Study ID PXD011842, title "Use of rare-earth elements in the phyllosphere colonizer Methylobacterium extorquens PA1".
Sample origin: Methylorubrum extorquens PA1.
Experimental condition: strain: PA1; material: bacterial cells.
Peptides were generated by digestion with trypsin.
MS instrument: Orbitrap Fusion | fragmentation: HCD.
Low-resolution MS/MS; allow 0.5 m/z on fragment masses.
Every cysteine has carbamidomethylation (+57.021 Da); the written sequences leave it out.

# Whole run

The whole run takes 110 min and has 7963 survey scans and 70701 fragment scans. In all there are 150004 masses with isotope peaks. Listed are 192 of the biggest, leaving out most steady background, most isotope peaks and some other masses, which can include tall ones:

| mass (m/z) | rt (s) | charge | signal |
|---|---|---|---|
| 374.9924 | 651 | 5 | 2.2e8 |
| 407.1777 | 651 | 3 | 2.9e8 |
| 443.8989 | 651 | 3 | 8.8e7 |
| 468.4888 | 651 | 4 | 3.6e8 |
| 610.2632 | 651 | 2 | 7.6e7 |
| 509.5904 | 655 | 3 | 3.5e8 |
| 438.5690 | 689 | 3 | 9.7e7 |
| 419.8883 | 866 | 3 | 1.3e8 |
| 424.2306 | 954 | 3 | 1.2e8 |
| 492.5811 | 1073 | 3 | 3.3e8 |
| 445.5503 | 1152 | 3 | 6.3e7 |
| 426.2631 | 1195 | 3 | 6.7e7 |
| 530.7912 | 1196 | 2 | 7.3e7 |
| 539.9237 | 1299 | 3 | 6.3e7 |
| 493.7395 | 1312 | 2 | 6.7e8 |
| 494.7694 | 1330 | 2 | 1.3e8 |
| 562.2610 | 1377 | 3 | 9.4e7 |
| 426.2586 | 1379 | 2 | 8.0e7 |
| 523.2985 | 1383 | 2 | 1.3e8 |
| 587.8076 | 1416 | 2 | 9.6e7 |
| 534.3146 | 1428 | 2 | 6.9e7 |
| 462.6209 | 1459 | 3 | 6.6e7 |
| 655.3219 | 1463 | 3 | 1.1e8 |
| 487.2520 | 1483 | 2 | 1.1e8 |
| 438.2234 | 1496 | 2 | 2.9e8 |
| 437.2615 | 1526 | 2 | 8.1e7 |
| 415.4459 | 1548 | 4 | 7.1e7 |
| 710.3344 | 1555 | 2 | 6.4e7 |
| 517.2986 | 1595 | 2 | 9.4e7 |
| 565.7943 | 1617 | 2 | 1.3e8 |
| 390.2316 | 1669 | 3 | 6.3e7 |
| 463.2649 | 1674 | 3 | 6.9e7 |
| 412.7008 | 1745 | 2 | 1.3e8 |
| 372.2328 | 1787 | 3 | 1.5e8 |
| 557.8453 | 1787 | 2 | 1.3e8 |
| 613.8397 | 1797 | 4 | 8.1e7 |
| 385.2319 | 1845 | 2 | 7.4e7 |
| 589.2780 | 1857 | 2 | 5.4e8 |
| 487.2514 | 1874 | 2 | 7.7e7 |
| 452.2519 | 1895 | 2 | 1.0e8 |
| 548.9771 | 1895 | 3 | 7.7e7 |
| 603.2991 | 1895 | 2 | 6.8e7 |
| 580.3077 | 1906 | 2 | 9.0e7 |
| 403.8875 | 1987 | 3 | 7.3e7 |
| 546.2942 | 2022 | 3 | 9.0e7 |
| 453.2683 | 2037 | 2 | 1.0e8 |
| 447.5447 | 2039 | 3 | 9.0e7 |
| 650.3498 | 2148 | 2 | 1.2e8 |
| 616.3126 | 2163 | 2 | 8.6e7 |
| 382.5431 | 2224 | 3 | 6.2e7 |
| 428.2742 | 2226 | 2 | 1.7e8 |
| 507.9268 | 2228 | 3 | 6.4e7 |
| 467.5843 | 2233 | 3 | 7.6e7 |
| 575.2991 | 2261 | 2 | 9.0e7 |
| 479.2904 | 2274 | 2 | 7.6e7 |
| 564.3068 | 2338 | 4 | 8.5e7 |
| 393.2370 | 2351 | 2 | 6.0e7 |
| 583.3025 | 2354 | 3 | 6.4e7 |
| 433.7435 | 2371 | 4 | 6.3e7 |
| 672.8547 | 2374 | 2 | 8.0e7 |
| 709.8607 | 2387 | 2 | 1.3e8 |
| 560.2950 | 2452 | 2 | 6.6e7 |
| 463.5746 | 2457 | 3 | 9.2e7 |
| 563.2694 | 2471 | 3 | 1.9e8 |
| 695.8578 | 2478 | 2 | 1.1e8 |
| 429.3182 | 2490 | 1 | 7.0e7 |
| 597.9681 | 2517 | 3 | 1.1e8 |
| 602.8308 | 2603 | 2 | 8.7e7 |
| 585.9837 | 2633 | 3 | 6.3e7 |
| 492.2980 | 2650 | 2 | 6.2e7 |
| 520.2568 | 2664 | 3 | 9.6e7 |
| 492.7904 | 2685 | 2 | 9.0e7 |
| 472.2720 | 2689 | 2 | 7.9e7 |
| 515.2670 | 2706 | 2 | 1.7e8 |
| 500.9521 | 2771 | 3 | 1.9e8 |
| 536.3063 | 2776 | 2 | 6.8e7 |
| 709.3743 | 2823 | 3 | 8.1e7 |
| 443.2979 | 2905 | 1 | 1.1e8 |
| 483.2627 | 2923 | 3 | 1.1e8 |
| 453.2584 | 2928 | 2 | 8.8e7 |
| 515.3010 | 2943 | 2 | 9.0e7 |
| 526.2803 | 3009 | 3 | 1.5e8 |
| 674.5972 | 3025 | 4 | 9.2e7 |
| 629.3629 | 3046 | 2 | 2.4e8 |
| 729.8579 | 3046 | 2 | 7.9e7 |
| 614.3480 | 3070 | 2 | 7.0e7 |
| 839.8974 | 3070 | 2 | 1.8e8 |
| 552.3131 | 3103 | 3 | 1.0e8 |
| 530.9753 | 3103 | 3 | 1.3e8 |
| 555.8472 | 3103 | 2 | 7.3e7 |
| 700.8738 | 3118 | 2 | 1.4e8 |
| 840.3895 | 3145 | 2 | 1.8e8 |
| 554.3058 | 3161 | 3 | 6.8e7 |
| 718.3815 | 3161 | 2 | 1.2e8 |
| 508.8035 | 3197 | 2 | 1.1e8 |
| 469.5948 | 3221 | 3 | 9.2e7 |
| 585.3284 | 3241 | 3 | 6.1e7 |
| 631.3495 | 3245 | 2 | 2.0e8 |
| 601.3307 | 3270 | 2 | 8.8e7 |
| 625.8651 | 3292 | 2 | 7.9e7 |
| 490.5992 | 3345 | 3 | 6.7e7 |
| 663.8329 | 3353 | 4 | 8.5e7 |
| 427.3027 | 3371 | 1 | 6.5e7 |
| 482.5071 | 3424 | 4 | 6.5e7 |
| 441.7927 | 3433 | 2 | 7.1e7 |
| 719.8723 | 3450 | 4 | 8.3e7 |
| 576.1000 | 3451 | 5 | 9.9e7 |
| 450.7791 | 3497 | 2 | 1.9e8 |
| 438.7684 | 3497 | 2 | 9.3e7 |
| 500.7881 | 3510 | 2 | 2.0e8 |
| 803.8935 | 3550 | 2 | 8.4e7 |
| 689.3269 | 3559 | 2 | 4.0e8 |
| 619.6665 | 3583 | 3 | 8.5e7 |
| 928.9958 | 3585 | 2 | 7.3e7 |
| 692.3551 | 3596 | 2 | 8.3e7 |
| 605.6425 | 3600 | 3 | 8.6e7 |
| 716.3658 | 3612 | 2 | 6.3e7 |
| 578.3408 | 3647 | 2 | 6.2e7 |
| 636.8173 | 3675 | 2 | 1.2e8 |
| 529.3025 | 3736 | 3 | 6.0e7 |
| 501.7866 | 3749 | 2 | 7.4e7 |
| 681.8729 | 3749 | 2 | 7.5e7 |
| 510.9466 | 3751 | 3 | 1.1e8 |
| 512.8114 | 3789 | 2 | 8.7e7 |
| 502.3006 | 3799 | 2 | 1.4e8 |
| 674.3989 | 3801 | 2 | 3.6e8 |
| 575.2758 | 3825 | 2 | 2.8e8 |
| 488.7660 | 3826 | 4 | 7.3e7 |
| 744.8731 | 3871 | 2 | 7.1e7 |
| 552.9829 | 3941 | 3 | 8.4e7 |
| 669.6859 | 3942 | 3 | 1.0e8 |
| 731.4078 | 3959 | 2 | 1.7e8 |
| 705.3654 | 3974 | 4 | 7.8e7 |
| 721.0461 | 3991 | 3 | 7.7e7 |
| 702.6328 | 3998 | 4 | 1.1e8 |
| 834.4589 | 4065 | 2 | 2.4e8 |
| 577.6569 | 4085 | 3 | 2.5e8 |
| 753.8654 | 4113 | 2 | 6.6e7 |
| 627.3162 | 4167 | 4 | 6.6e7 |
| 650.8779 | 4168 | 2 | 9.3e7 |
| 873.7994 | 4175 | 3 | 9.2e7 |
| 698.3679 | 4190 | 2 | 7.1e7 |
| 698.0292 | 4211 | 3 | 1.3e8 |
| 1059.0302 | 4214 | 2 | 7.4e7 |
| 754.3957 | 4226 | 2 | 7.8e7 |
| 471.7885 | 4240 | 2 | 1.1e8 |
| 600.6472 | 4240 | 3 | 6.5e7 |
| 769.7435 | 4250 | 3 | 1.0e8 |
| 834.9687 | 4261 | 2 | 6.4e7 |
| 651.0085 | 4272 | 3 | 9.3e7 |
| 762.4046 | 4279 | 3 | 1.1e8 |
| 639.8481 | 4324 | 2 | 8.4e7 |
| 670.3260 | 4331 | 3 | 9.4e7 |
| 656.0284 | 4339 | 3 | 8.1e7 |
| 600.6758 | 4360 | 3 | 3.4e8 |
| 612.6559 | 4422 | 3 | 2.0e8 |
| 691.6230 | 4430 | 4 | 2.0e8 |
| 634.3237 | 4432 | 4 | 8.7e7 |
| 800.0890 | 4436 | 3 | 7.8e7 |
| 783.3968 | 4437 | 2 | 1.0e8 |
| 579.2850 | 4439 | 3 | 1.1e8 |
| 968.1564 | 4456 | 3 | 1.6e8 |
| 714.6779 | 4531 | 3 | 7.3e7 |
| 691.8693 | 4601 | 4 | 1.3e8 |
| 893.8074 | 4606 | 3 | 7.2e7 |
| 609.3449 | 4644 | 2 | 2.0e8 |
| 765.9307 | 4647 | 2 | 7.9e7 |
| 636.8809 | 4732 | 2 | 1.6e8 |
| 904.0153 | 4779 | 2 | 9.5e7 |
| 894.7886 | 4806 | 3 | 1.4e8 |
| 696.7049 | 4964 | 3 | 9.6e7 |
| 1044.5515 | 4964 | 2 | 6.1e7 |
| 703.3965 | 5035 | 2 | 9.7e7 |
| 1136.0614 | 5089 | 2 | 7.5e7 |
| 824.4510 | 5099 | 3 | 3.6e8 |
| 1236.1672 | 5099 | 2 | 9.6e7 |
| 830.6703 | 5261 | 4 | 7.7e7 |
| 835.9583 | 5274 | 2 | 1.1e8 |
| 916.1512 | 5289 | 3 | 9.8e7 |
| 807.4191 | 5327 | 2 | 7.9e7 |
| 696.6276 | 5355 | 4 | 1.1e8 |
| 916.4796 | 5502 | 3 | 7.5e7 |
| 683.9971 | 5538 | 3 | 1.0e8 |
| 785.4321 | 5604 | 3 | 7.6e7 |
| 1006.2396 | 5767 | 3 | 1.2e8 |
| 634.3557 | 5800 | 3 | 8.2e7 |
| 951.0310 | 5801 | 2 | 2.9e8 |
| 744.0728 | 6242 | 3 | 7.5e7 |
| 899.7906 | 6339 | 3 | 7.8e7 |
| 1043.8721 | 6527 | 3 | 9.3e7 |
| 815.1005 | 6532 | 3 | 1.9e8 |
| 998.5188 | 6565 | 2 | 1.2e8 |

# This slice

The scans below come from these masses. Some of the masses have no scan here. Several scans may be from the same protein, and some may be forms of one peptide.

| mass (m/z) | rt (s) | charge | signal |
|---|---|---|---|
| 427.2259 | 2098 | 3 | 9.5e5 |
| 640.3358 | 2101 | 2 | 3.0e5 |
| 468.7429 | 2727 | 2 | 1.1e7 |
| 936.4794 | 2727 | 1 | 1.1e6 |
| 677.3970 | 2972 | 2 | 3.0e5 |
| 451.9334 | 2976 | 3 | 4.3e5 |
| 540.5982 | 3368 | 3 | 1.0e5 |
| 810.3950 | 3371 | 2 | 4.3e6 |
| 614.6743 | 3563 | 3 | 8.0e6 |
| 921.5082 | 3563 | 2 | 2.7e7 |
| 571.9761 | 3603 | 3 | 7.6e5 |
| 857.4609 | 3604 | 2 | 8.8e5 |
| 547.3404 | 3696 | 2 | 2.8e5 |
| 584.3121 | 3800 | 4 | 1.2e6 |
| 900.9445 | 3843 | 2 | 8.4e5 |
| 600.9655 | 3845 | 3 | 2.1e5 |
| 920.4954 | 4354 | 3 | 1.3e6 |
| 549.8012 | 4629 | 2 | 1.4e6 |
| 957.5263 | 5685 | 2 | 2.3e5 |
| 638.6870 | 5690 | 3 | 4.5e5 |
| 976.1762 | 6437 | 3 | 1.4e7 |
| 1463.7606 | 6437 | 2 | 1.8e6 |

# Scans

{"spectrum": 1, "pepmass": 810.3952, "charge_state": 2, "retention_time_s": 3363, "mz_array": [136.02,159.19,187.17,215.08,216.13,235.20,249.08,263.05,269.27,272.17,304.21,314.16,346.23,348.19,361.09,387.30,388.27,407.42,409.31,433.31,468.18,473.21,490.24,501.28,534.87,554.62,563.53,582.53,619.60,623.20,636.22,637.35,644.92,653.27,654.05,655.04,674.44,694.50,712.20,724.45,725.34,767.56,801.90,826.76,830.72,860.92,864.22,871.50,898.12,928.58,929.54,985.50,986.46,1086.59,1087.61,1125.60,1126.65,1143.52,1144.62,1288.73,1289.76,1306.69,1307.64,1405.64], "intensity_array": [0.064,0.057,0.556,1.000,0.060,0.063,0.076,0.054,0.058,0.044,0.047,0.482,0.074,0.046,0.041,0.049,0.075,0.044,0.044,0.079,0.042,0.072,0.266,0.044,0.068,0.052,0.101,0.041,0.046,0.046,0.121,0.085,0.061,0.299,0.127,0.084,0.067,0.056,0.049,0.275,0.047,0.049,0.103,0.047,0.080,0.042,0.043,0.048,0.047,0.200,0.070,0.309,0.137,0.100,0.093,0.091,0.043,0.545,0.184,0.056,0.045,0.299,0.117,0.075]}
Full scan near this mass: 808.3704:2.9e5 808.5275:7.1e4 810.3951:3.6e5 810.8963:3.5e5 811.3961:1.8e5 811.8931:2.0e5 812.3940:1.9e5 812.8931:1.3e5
Matched peaks:
136.02,imm(Y)
187.17,a2
215.08,b2
272.17,y3-NH3
314.16,b3
346.23,y4
433.31,y5
473.21,y6-NH3
490.24,y6
563.53,y13-H2O++
636.22,y7-NH3
653.27,y7
674.44,b7-H2O
724.45,y8
725.34,y8 13C
871.50,y9
928.58,y10
929.54,y10 13C
985.50,y11
986.46,y11 13C
1086.59,y12
1125.60,y13-H2O
1143.52,y13
1144.62,y13 13C
1288.73,y14-H2O
1289.76,y14-H2O 13C
1306.69,y14
1307.64,y14 13C
1405.64,y15
Peptide matches:
1. TLVYGTGGFAYGSGGGR | 99%
Protein: Porin family protein (KEC54_16105, A0A1P8QT12, Methylorubrum extorquens)

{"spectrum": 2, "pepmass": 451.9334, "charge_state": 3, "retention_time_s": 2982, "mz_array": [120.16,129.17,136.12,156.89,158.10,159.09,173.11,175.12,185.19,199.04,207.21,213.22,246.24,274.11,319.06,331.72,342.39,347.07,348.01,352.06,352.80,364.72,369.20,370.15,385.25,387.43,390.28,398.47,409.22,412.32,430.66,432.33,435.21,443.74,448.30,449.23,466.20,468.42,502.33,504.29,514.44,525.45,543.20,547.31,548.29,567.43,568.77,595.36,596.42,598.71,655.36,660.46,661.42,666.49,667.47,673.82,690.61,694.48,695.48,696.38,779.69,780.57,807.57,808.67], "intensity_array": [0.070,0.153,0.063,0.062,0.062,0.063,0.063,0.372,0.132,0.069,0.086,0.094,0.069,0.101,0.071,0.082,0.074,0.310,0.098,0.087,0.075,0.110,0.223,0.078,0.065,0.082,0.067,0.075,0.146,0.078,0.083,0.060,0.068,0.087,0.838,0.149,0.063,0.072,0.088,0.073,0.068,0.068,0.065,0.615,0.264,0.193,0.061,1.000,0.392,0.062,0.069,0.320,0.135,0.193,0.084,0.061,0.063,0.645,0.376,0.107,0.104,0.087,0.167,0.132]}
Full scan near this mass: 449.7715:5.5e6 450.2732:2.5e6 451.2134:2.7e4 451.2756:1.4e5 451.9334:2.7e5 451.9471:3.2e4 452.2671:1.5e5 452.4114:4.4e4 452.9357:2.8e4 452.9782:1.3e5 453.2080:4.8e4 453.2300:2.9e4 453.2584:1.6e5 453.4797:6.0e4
Matched peaks:
129.17,a1
158.10,y1-NH3
175.12,y1
185.19,b3++
347.07,y3
369.20,b3
370.15,b3 13C
448.30,y4
449.23,y4 13C
466.20,b4
504.29,b9++
547.31,y5
548.29,y5 13C
595.36,b5
596.42,b5 13C
660.46,y6
661.42,y6 13C
694.48,b6
695.48,b6 13C
807.57,b7
Peptide matches:
1. RLVPEVLVTGDR | 99%
Protein: Diaminopimelate decarboxylase (lysA, A0A1S1NZ40, Methylorubrum extorquens)

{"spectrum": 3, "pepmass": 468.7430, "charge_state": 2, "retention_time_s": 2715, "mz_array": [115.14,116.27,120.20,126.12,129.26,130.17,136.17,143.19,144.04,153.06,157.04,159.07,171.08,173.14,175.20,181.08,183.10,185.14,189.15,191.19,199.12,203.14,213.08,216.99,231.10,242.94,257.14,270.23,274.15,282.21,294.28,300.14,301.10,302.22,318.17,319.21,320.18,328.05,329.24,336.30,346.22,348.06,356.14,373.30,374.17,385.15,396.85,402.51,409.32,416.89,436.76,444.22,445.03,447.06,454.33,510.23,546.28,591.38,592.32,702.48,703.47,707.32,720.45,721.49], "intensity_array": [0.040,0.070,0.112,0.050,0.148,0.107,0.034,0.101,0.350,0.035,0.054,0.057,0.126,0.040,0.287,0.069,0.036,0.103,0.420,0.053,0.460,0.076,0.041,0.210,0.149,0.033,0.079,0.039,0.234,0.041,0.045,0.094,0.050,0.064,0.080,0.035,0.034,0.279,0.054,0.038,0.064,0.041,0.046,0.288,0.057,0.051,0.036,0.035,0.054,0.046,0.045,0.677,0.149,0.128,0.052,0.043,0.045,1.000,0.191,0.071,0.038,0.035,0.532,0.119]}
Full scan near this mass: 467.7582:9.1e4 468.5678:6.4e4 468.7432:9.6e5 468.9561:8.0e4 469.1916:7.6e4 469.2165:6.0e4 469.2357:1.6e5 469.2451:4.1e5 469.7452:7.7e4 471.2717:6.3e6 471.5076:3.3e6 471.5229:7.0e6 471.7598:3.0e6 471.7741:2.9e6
Matched peaks:
120.20,imm(F)
175.20,y1
189.15,a2
199.12,b2-H2O
216.99,b2
257.14,y2-NH3
274.15,y2
318.17,a3
328.05,b3-H2O
346.22,b3
373.30,y3
374.17,y3 13C
444.22,y4
445.03,y4 13C
546.28,b5-H2O
591.38,y5
592.32,y5 13C
702.48,y6-H2O
720.45,y6
721.49,y6 13C
Peptide matches:
1. DTEFAVVR | 99%
Protein: Porin family protein (KEC54_16105, A0A1P8QT12, Methylorubrum extorquens)

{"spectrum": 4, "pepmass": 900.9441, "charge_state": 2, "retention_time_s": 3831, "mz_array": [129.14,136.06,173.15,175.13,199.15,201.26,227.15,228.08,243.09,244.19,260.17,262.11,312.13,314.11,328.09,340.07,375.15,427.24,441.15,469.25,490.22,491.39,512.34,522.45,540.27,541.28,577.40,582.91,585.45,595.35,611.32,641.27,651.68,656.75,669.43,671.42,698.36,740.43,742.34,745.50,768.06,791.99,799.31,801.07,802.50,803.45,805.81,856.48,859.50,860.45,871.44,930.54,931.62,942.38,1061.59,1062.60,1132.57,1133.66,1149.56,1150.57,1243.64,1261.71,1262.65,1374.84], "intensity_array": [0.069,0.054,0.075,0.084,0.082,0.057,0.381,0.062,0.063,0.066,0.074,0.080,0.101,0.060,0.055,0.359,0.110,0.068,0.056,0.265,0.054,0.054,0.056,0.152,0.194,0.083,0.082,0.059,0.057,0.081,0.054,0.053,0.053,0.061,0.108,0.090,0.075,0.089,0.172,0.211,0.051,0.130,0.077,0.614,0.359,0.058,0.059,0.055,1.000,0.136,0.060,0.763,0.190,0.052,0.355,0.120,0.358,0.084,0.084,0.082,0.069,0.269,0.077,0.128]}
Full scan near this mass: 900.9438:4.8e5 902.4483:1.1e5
Matched peaks:
173.15,a2
175.13,y1
201.26,b2
244.19,y2-H2O
262.11,y2
375.15,y3
427.24,b4
490.22,y4
512.34,a5
522.45,b5-H2O or y11-H2O++
540.27,b5
541.28,b5 13C
577.40,y5
669.43,b6
740.43,b7
745.50,y7
791.99,y16-H2O++
801.07,y16++
802.50,y8
803.45,y8 13C
859.50,y9
860.45,y9 13C
871.44,b8
930.54,y10
931.62,y10 13C
1061.59,y11
1062.60,y11 13C
1132.57,y12
1133.66,y12 13C
1243.64,y13-H2O
1261.71,y13
1262.65,y13 13C
1374.84,y14
Peptide matches:
1. VTPEIEAMAGGPASDLSR | 99%
Protein: Glutamate 5-kinase (proB, A0AAX3WBN0, Methylorubrum extorquens)

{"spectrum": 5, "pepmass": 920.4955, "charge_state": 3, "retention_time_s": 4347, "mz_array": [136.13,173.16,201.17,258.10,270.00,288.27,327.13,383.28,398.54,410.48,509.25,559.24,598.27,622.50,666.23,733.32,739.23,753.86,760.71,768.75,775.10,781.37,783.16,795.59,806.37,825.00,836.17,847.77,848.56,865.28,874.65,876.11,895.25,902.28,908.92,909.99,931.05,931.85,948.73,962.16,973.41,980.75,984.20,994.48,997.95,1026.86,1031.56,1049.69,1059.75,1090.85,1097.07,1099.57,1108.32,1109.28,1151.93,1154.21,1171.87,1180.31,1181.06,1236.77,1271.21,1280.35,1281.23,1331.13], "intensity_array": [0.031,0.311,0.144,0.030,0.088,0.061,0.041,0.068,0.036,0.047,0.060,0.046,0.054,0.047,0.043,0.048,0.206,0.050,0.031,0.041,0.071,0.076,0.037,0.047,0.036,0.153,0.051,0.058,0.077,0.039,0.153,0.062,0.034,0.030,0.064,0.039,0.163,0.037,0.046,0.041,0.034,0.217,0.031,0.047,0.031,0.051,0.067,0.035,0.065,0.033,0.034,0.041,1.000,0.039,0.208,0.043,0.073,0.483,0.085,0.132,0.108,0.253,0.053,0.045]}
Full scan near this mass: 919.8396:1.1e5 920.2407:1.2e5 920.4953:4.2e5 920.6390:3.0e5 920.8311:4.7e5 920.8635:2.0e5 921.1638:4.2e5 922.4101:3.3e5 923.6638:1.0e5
Matched peaks:
173.16,a2
201.17,b2
270.00,b3-H2O
288.27,b3
383.28,b4-H2O
739.23,y21+++
825.00,y15++ or y24+++
874.65,y16++
931.05,y17++
980.75,y18++
994.48,b11-H2O
1059.75,y20++
1108.32,y21++
1151.93,y22++
1180.31,y23++
1236.77,y24++
1271.21,y25-H2O++
1280.35,y25++
Peptide matches:
1. TVSIGSPGTVLVSGGQQVRDTEFAVVR | 90%
Protein: Porin family protein (KEC54_16105, A0A1P8QT12, Methylorubrum extorquens)

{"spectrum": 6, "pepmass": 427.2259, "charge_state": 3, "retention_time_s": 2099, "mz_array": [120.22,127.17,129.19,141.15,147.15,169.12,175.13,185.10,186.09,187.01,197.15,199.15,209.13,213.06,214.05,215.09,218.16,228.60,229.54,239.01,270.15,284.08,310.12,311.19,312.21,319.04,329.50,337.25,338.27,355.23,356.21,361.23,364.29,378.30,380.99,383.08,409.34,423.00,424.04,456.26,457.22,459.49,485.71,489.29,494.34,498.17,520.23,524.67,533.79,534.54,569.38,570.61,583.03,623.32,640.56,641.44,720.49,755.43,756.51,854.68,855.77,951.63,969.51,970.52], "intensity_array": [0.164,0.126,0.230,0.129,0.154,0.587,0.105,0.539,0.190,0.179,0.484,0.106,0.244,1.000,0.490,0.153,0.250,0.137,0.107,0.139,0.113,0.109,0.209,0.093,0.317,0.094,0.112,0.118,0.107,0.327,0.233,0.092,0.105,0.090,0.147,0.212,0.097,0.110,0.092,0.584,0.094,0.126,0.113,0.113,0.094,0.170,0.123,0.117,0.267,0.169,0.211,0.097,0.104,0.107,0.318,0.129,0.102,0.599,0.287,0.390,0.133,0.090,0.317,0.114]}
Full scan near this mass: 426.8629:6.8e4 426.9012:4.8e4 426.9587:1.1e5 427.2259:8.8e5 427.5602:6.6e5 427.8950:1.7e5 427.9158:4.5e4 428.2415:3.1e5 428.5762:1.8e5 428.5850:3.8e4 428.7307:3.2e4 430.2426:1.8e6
Matched peaks:
147.15,y1
197.15,b2-NH3
218.16,y2
228.60,y4++
337.25,y3-H2O
355.23,y3
378.30,y7++
456.26,y4
457.22,y4 13C
533.79,y10++
569.38,y5
755.43,y7
756.51,y7 13C
854.68,y8
855.77,y8 13C
969.51,y9
970.52,y9 13C
Peptide matches:
1. VNPDVDALTHAK | 99%
Protein: Diaminopimelate decarboxylase (lysA, A0A1S1NZ40, Methylorubrum extorquens)

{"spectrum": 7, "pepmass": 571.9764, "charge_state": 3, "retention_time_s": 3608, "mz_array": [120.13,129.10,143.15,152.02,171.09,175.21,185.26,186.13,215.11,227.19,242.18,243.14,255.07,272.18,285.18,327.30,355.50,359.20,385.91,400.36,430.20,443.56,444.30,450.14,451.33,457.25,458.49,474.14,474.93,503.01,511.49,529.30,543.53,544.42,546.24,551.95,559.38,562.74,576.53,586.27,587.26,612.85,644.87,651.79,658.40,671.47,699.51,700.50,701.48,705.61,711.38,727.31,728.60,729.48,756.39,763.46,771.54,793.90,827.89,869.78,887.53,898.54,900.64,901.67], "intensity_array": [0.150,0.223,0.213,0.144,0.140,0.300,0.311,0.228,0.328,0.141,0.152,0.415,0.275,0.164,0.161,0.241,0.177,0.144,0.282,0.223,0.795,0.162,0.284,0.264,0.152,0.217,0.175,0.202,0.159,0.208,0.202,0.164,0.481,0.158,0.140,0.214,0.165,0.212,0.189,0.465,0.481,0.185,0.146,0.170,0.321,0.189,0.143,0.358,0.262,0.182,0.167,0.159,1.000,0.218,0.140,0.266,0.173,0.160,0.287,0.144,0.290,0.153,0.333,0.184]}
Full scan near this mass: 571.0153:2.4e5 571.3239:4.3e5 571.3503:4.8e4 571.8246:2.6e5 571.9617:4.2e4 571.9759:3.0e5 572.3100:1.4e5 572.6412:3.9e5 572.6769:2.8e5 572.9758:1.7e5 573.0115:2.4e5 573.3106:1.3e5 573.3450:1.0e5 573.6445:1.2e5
Matched peaks:
175.21,y1
215.11,a2
243.14,b2
359.20,y3
430.20,y4
444.30,b9++
450.14,y9++
543.53,y5
544.42,y5 13C
586.27,b12++
587.26,b5
658.40,b6
671.47,y6
728.60,y7
729.48,y7 13C
887.53,b9
898.54,y9
Peptide matches:
1. LEESQASAAVGQIALAR | 99%
Protein: Glutamate 5-kinase (proB, A0AAX3WBN0, Methylorubrum extorquens)

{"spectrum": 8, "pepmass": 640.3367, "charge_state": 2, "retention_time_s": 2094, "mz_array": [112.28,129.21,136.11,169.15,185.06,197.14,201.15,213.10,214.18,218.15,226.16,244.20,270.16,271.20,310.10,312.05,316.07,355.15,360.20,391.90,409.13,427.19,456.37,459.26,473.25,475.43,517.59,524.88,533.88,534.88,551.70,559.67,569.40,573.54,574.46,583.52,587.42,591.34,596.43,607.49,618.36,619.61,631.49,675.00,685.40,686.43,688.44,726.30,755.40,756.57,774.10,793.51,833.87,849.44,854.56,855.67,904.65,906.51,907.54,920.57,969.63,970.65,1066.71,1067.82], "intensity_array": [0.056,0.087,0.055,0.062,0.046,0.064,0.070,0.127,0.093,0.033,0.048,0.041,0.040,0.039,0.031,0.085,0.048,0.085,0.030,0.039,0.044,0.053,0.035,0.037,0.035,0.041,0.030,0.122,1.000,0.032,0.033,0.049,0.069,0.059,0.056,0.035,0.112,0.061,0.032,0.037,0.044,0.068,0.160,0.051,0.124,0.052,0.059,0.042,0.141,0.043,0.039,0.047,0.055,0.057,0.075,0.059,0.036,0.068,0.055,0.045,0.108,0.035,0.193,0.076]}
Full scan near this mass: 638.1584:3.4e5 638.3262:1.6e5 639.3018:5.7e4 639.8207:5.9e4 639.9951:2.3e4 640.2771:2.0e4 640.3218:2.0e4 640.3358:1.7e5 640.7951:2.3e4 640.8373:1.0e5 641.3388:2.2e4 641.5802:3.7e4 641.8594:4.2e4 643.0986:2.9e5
The same neutral mass as scan 6, at another charge and at about the same time. Shared peaks include that scan's y2, y3, y4, y5, y7, y8, y9 and y10++.
Matched peaks:
129.21,y1-H2O
197.14,b2-NH3
201.15,y2-NH3
218.15,y2
355.15,y3
409.13,b4-NH3
456.37,y4
524.88,y10-H2O++
533.88,y10++
569.40,y5
631.49,precursor-H2O++
755.40,y7
756.57,y7 13C
854.56,y8
969.63,y9
970.65,y9 13C
1066.71,y10
1067.82,y10 13C
Peptide matches:
1. VNPDVDALTHAK | 99%
Protein: Diaminopimelate decarboxylase (lysA, A0A1S1NZ40, Methylorubrum extorquens)

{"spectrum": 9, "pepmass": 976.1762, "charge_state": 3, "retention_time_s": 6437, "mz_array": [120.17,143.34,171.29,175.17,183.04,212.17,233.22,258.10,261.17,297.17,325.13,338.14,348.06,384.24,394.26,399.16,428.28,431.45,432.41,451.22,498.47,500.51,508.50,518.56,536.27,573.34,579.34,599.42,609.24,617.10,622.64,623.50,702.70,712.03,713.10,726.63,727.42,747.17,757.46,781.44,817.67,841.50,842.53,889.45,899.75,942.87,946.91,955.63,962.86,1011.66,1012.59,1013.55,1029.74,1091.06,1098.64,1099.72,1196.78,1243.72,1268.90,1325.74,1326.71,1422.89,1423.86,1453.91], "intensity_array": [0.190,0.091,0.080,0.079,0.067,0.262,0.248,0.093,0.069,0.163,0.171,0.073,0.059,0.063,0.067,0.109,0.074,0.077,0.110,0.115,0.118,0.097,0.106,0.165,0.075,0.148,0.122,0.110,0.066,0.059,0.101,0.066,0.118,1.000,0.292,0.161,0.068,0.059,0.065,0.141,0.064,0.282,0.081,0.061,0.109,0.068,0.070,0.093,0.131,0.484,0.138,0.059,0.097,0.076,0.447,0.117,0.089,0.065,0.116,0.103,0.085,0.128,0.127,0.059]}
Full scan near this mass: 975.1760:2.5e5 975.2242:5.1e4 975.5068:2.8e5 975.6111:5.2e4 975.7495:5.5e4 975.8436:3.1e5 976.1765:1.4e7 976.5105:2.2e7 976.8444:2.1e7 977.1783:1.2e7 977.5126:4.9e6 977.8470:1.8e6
Matched peaks:
120.17,imm(F)
175.17,y1
233.22,a2
261.17,b2
431.45,b4-H2O
432.41,y4
536.27,b5
579.34,y5
622.64,b12++
712.03,y14++
726.63,y6
817.67,b8
841.50,y7
1011.66,y9
1012.59,y9 13C
1091.06,y21++
1098.64,y10
1099.72,y10 13C
1243.72,b12
1268.90,y12
1325.74,y13
1326.71,y13 13C
1422.89,y14
1423.86,y14 13C
Peptide matches:
1. FLSTSPLAAQQVFNPGGLSGLDFFGTVR | 99%
Protein: Porin family protein (KEC54_16105, A0A1P8QT12, Methylorubrum extorquens)

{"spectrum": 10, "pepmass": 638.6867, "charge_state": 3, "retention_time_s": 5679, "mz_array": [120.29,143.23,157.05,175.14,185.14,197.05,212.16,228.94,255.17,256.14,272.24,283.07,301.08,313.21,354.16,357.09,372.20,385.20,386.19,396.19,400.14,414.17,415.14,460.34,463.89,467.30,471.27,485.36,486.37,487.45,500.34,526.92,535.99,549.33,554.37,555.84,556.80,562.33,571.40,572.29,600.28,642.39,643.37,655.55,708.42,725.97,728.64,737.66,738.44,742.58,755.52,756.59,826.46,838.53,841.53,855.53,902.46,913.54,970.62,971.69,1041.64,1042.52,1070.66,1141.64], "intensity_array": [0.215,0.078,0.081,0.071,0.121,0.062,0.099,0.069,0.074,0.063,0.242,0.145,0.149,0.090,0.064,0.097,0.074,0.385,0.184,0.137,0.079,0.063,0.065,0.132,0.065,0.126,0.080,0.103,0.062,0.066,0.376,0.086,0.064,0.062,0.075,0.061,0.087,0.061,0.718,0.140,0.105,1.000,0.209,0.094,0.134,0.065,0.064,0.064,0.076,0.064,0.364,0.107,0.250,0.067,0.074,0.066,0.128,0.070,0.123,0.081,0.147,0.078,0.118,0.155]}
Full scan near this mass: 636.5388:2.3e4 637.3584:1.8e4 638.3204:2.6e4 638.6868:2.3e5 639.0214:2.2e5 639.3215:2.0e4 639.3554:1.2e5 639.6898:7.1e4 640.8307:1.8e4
Matched peaks:
175.14,y1
212.16,b3-H2O
255.17,y2-NH3
272.24,y2
301.08,b4
385.20,y3
396.19,b5-H2O
463.89,b11-H2O++
467.30,b6-H2O
485.36,b6
500.34,y4
535.99,b13-H2O++
554.37,y5-NH3
571.40,y5
572.29,y5 13C
642.39,y6
643.37,y6 13C
655.55,b8
738.44,y7-NH3
755.52,y7
756.59,y7 13C
826.46,y8
855.53,b10-H2O
913.54,y9
970.62,y10
971.69,y10 13C
1041.64,y11
1042.52,y11 13C
1070.66,b13-H2O
1141.64,b14-H2O
Peptide matches:
1. AGTAIAGIAFAGSALAADLPR | 99%
Protein: Porin family protein (KEC54_16105, A0A1P8QT12, Methylorubrum extorquens)

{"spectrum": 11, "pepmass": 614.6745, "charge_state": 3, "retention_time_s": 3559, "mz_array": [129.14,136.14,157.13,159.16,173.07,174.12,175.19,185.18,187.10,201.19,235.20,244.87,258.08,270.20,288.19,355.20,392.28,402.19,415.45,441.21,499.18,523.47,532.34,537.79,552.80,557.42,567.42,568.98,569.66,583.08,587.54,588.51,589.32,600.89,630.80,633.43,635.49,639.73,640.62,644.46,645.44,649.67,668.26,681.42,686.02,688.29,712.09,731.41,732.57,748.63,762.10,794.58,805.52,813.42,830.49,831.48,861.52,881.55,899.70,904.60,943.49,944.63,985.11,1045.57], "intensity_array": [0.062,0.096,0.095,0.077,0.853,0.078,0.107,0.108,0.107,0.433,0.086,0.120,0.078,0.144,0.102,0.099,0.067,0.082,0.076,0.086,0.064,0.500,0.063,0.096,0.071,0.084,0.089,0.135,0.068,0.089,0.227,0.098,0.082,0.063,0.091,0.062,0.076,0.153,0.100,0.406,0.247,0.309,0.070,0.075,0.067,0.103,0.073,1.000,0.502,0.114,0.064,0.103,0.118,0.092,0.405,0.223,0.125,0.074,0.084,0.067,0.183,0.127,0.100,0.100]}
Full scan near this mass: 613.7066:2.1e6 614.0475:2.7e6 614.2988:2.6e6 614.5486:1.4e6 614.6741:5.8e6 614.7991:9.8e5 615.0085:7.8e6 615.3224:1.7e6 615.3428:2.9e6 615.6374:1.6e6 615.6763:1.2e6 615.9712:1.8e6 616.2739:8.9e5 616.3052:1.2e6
Compared with scan 5, this peptide measures about 917.46 Da lighter. The peaks in common include that scan's b2 and b3. Shifted by that mass, divided by the ion's charge: that scan's y20++ to 600.89 (y12++ here), y21++ to 649.67 (y13++ here).
Matched peaks:
157.13,y1-H2O
173.07,a2
175.19,y1
201.19,b2
270.20,b3-H2O
288.19,b3
402.19,y3
600.89,y12++
644.46,y6
649.67,y13++
681.42,b8-H2O
712.09,b16-H2O++
731.41,y7
732.57,y7 13C
830.49,y8
831.48,y8 13C
881.55,b10-H2O
943.49,y9
944.63,y9 13C
Peptide matches:
1. TVSIGSPGTVLVSGGQQVR | 99%
Protein: Porin family protein (KEC54_16105, A0A1P8QT12, Methylorubrum extorquens)

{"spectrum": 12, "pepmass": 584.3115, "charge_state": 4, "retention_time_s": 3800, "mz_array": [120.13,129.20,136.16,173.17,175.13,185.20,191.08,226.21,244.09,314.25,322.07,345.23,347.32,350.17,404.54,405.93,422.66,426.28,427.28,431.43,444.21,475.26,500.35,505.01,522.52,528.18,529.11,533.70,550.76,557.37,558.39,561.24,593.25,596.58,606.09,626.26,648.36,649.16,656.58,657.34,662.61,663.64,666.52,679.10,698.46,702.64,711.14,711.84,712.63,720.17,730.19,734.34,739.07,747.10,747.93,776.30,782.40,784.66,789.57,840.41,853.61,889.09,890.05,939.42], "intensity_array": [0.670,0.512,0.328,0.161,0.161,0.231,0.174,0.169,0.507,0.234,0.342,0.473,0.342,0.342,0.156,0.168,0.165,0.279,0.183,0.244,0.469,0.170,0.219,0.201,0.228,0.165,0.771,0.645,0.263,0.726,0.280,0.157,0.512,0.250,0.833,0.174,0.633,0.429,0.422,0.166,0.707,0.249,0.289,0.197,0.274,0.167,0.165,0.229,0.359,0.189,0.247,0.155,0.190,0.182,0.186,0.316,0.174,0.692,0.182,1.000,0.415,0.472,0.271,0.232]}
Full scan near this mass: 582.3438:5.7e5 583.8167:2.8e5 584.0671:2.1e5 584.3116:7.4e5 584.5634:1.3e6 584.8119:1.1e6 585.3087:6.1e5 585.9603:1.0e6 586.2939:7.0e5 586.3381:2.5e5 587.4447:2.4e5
Matched peaks:
129.20,y1-H2O
136.16,imm(Y)
173.17,y3++
226.21,y2-H2O or b3++
244.09,y2
322.07,a2
345.23,y3
350.17,b2
404.54,b10+++
426.28,y4-H2O
444.21,y4
557.37,y5
558.39,y5 13C
606.09,b10++
656.58,y6
662.61,b11++ or y19+++
711.84,b12++
776.30,b14++
784.66,y7
Peptide matches:
1. YWTEALGHHDIVAGQVLVTPK | 99%
Protein: Glutamate 5-kinase (proB, A0AAX3WBN0, Methylorubrum extorquens)

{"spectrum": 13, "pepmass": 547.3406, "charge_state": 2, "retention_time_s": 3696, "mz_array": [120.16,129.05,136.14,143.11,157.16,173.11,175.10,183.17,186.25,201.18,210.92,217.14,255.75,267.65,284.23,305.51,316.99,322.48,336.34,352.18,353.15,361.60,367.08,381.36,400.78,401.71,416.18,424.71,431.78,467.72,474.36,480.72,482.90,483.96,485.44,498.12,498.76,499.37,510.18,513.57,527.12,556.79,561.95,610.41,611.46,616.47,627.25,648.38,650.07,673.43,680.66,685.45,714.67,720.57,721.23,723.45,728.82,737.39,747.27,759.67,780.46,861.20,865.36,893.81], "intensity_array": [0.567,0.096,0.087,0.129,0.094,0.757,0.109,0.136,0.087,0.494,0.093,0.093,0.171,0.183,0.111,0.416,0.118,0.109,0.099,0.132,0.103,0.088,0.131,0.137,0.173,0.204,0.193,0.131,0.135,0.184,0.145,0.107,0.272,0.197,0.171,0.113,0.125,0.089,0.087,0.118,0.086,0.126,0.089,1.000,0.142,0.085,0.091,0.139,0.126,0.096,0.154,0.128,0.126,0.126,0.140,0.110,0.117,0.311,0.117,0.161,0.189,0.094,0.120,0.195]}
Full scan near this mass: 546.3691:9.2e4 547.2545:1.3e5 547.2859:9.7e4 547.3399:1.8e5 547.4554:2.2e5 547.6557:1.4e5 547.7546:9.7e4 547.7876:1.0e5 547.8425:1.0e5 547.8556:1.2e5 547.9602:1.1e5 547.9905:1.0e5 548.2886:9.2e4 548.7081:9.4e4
Matched peaks:
157.16,y1-H2O
173.11,a2
175.10,y1
183.17,b2-H2O
201.18,b2
305.51,y6++
416.18,y4
610.41,y6
611.46,y6 13C
723.45,y7
780.46,y8
Peptide matches:
1. TVLGLPPGALR | 99%
Protein: Glutamate 5-kinase (proB, A0AAX3WBN0, Methylorubrum extorquens)

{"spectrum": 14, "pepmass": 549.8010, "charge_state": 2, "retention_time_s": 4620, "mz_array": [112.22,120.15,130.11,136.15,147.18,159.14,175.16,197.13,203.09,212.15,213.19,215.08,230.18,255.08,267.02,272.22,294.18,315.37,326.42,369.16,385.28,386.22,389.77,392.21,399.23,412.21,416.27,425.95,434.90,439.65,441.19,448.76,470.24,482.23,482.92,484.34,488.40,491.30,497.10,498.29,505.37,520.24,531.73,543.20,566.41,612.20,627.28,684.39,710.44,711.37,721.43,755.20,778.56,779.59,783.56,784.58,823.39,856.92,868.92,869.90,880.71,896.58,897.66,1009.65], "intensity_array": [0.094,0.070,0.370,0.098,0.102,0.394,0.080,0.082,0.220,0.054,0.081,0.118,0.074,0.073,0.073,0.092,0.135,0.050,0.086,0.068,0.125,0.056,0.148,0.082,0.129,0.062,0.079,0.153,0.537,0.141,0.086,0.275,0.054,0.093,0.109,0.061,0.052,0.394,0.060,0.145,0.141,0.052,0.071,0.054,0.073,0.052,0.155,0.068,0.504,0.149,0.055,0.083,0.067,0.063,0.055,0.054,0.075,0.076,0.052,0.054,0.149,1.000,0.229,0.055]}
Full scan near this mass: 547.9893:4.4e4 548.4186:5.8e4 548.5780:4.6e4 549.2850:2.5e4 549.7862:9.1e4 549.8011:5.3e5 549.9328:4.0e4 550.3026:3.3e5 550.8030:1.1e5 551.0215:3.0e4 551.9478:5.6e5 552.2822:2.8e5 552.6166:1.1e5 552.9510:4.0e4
Matched peaks:
159.14,imm(W)
203.09,y2
385.28,b3
448.76,b7++
498.29,b4
505.37,b8++
710.44,b6
711.37,b6 13C
896.58,b7
897.66,b7 13C
1009.65,b8
Peptide matches:
1. LDRLPDWLA | 70%
Protein: Diaminopimelate decarboxylase (lysA, A0A1S1NZ40, Methylorubrum extorquens), if the peptide is right

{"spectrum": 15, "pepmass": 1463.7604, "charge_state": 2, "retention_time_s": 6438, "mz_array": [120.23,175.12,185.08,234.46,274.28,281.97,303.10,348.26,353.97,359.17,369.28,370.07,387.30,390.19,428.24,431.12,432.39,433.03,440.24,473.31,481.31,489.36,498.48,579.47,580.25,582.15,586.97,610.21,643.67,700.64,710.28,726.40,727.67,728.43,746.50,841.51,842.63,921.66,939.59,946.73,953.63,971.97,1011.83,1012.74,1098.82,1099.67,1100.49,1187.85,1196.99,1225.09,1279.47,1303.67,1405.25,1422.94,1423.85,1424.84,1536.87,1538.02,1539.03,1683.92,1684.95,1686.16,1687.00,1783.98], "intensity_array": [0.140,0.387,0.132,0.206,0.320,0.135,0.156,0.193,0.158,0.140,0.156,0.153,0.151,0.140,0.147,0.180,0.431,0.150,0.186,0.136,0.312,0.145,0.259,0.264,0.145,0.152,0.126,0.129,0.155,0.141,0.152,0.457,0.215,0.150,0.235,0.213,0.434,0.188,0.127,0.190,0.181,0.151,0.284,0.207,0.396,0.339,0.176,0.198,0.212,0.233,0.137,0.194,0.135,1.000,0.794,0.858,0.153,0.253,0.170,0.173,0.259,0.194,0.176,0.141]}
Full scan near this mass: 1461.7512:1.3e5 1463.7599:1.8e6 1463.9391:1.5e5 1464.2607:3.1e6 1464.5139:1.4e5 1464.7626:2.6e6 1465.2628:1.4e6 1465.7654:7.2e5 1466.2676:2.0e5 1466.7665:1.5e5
The same neutral mass as scan 9, in a different charge state and at about the same time. The peaks in common include scan 9's y1, y4, y5, y6, y7, y9, y10 and y14.
Matched peaks:
175.12,y1
274.28,y2
348.26,b3
432.39,y4
579.47,y5
726.40,y6
746.50,b7
841.51,y7
842.63,y16++
1011.83,y9
1012.74,y9 13C
1098.82,y10
1099.67,y10 13C
1422.94,y14
1423.85,y14 13C
1536.87,y15
1683.92,y16
Peptide matches:
1. FLSTSPLAAQQVFNPGGLSGLDFFGTVR | 90%
Protein: Porin family protein (KEC54_16105, A0A1P8QT12, Methylorubrum extorquens)

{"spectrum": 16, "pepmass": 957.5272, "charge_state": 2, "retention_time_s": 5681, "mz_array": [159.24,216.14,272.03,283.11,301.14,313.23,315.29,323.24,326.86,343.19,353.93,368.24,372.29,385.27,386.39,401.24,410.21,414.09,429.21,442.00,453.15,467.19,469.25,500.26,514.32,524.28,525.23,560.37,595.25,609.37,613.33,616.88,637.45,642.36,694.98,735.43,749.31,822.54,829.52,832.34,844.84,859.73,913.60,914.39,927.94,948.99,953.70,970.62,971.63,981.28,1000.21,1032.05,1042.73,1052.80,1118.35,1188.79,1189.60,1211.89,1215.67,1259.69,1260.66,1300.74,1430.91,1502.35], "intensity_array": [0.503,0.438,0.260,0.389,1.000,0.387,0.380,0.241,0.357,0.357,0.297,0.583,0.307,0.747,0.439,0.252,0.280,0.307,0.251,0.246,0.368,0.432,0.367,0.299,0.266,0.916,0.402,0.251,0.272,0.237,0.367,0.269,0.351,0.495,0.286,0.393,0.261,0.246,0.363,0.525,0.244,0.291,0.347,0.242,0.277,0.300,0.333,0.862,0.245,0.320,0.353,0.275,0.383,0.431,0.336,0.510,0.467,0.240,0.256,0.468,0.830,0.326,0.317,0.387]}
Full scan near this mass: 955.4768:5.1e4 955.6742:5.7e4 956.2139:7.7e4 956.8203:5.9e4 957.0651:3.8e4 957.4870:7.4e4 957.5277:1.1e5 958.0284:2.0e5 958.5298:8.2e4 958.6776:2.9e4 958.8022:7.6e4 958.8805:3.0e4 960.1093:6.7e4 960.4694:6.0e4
Same neutral mass as scan 10, in a different charge state and at about the same time. The peaks in common include scan 10's b4, y2, y3, y4, y6, y9 and y10.
Matched peaks:
272.03,y2
283.11,b4-H2O
301.14,b4
385.27,y3
467.19,b6-H2O
500.26,y4
514.32,a7
524.28,b7-H2O
525.23,b7-H2O 13C
595.25,y12++
637.45,b8-H2O
642.36,y6
913.60,y9
970.62,y10
971.63,y10 13C
1188.79,y12
1189.60,y12 13C
1259.69,y13
Peptide matches:
1. AGTAIAGIAFAGSALAADLPR | 99%
Protein: Porin family protein (KEC54_16105, A0A1P8QT12, Methylorubrum extorquens)

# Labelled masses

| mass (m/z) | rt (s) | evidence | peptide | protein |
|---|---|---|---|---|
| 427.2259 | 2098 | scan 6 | VNPDVDALTHAK | lysA |
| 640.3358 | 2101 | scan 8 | VNPDVDALTHAK | lysA |
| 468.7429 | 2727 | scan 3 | DTEFAVVR | Porin family protein (A0A1P8QT12) |
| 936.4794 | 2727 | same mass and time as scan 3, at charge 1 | DTEFAVVR | Porin family protein (A0A1P8QT12) |
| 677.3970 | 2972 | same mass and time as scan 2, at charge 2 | RLVPEVLVTGDR | lysA |
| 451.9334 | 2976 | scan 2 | RLVPEVLVTGDR | lysA |
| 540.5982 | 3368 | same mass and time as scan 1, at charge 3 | TLVYGTGGFAYGSGGGR | Porin family protein (A0A1P8QT12) |
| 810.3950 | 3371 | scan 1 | TLVYGTGGFAYGSGGGR | Porin family protein (A0A1P8QT12) |
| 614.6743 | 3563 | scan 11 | TVSIGSPGTVLVSGGQQVR | Porin family protein (A0A1P8QT12) |
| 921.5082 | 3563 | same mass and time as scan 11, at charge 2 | TVSIGSPGTVLVSGGQQVR | Porin family protein (A0A1P8QT12) |
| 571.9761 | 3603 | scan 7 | LEESQASAAVGQIALAR | proB |
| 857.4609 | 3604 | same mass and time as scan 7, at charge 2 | LEESQASAAVGQIALAR | proB |
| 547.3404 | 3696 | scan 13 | TVLGLPPGALR | proB |
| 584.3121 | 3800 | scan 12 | YWTEALGHHDIVAGQVLVTPK | proB |
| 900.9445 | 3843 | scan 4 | VTPEIEAMAGGPASDLSR | proB |
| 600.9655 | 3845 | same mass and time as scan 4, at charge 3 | VTPEIEAMAGGPASDLSR | proB |
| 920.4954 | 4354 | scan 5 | TVSIGSPGTVLVSGGQQVRDTEFAVVR | Porin family protein (A0A1P8QT12) |
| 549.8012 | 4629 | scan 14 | LDRLPDWLA (uncertain) | lysA, if the peptide is right |
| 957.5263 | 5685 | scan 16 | AGTAIAGIAFAGSALAADLPR | Porin family protein (A0A1P8QT12) |
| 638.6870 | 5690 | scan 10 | AGTAIAGIAFAGSALAADLPR | Porin family protein (A0A1P8QT12) |
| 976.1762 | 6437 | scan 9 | FLSTSPLAAQQVFNPGGLSGLDFFGTVR | Porin family protein (A0A1P8QT12) |
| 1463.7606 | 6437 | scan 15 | FLSTSPLAAQQVFNPGGLSGLDFFGTVR | Porin family protein (A0A1P8QT12) |

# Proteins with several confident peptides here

- Scans 1, 3, 5, 9, 10, 11, 15 and 16: 6 peptides of Porin family protein (KEC54_16105, A0A1P8QT12, Methylorubrum extorquens). These scans cover residues 7-27, 133-160, 170-186 and 254-280 of its 290 residues.
- Scans 2, 6 and 8: 2 peptides of Diaminopimelate decarboxylase (lysA, A0A1S1NZ40, Methylorubrum extorquens). These scans cover residues 150-161 and 387-398 of its 422 residues. Scan 14 may belong here too.
- Scans 4, 7, 12 and 13: 4 peptides of Glutamate 5-kinase (proB, A0AAX3WBN0, Methylorubrum extorquens). These scans cover residues 67-115 and 203-220 of its 377 residues.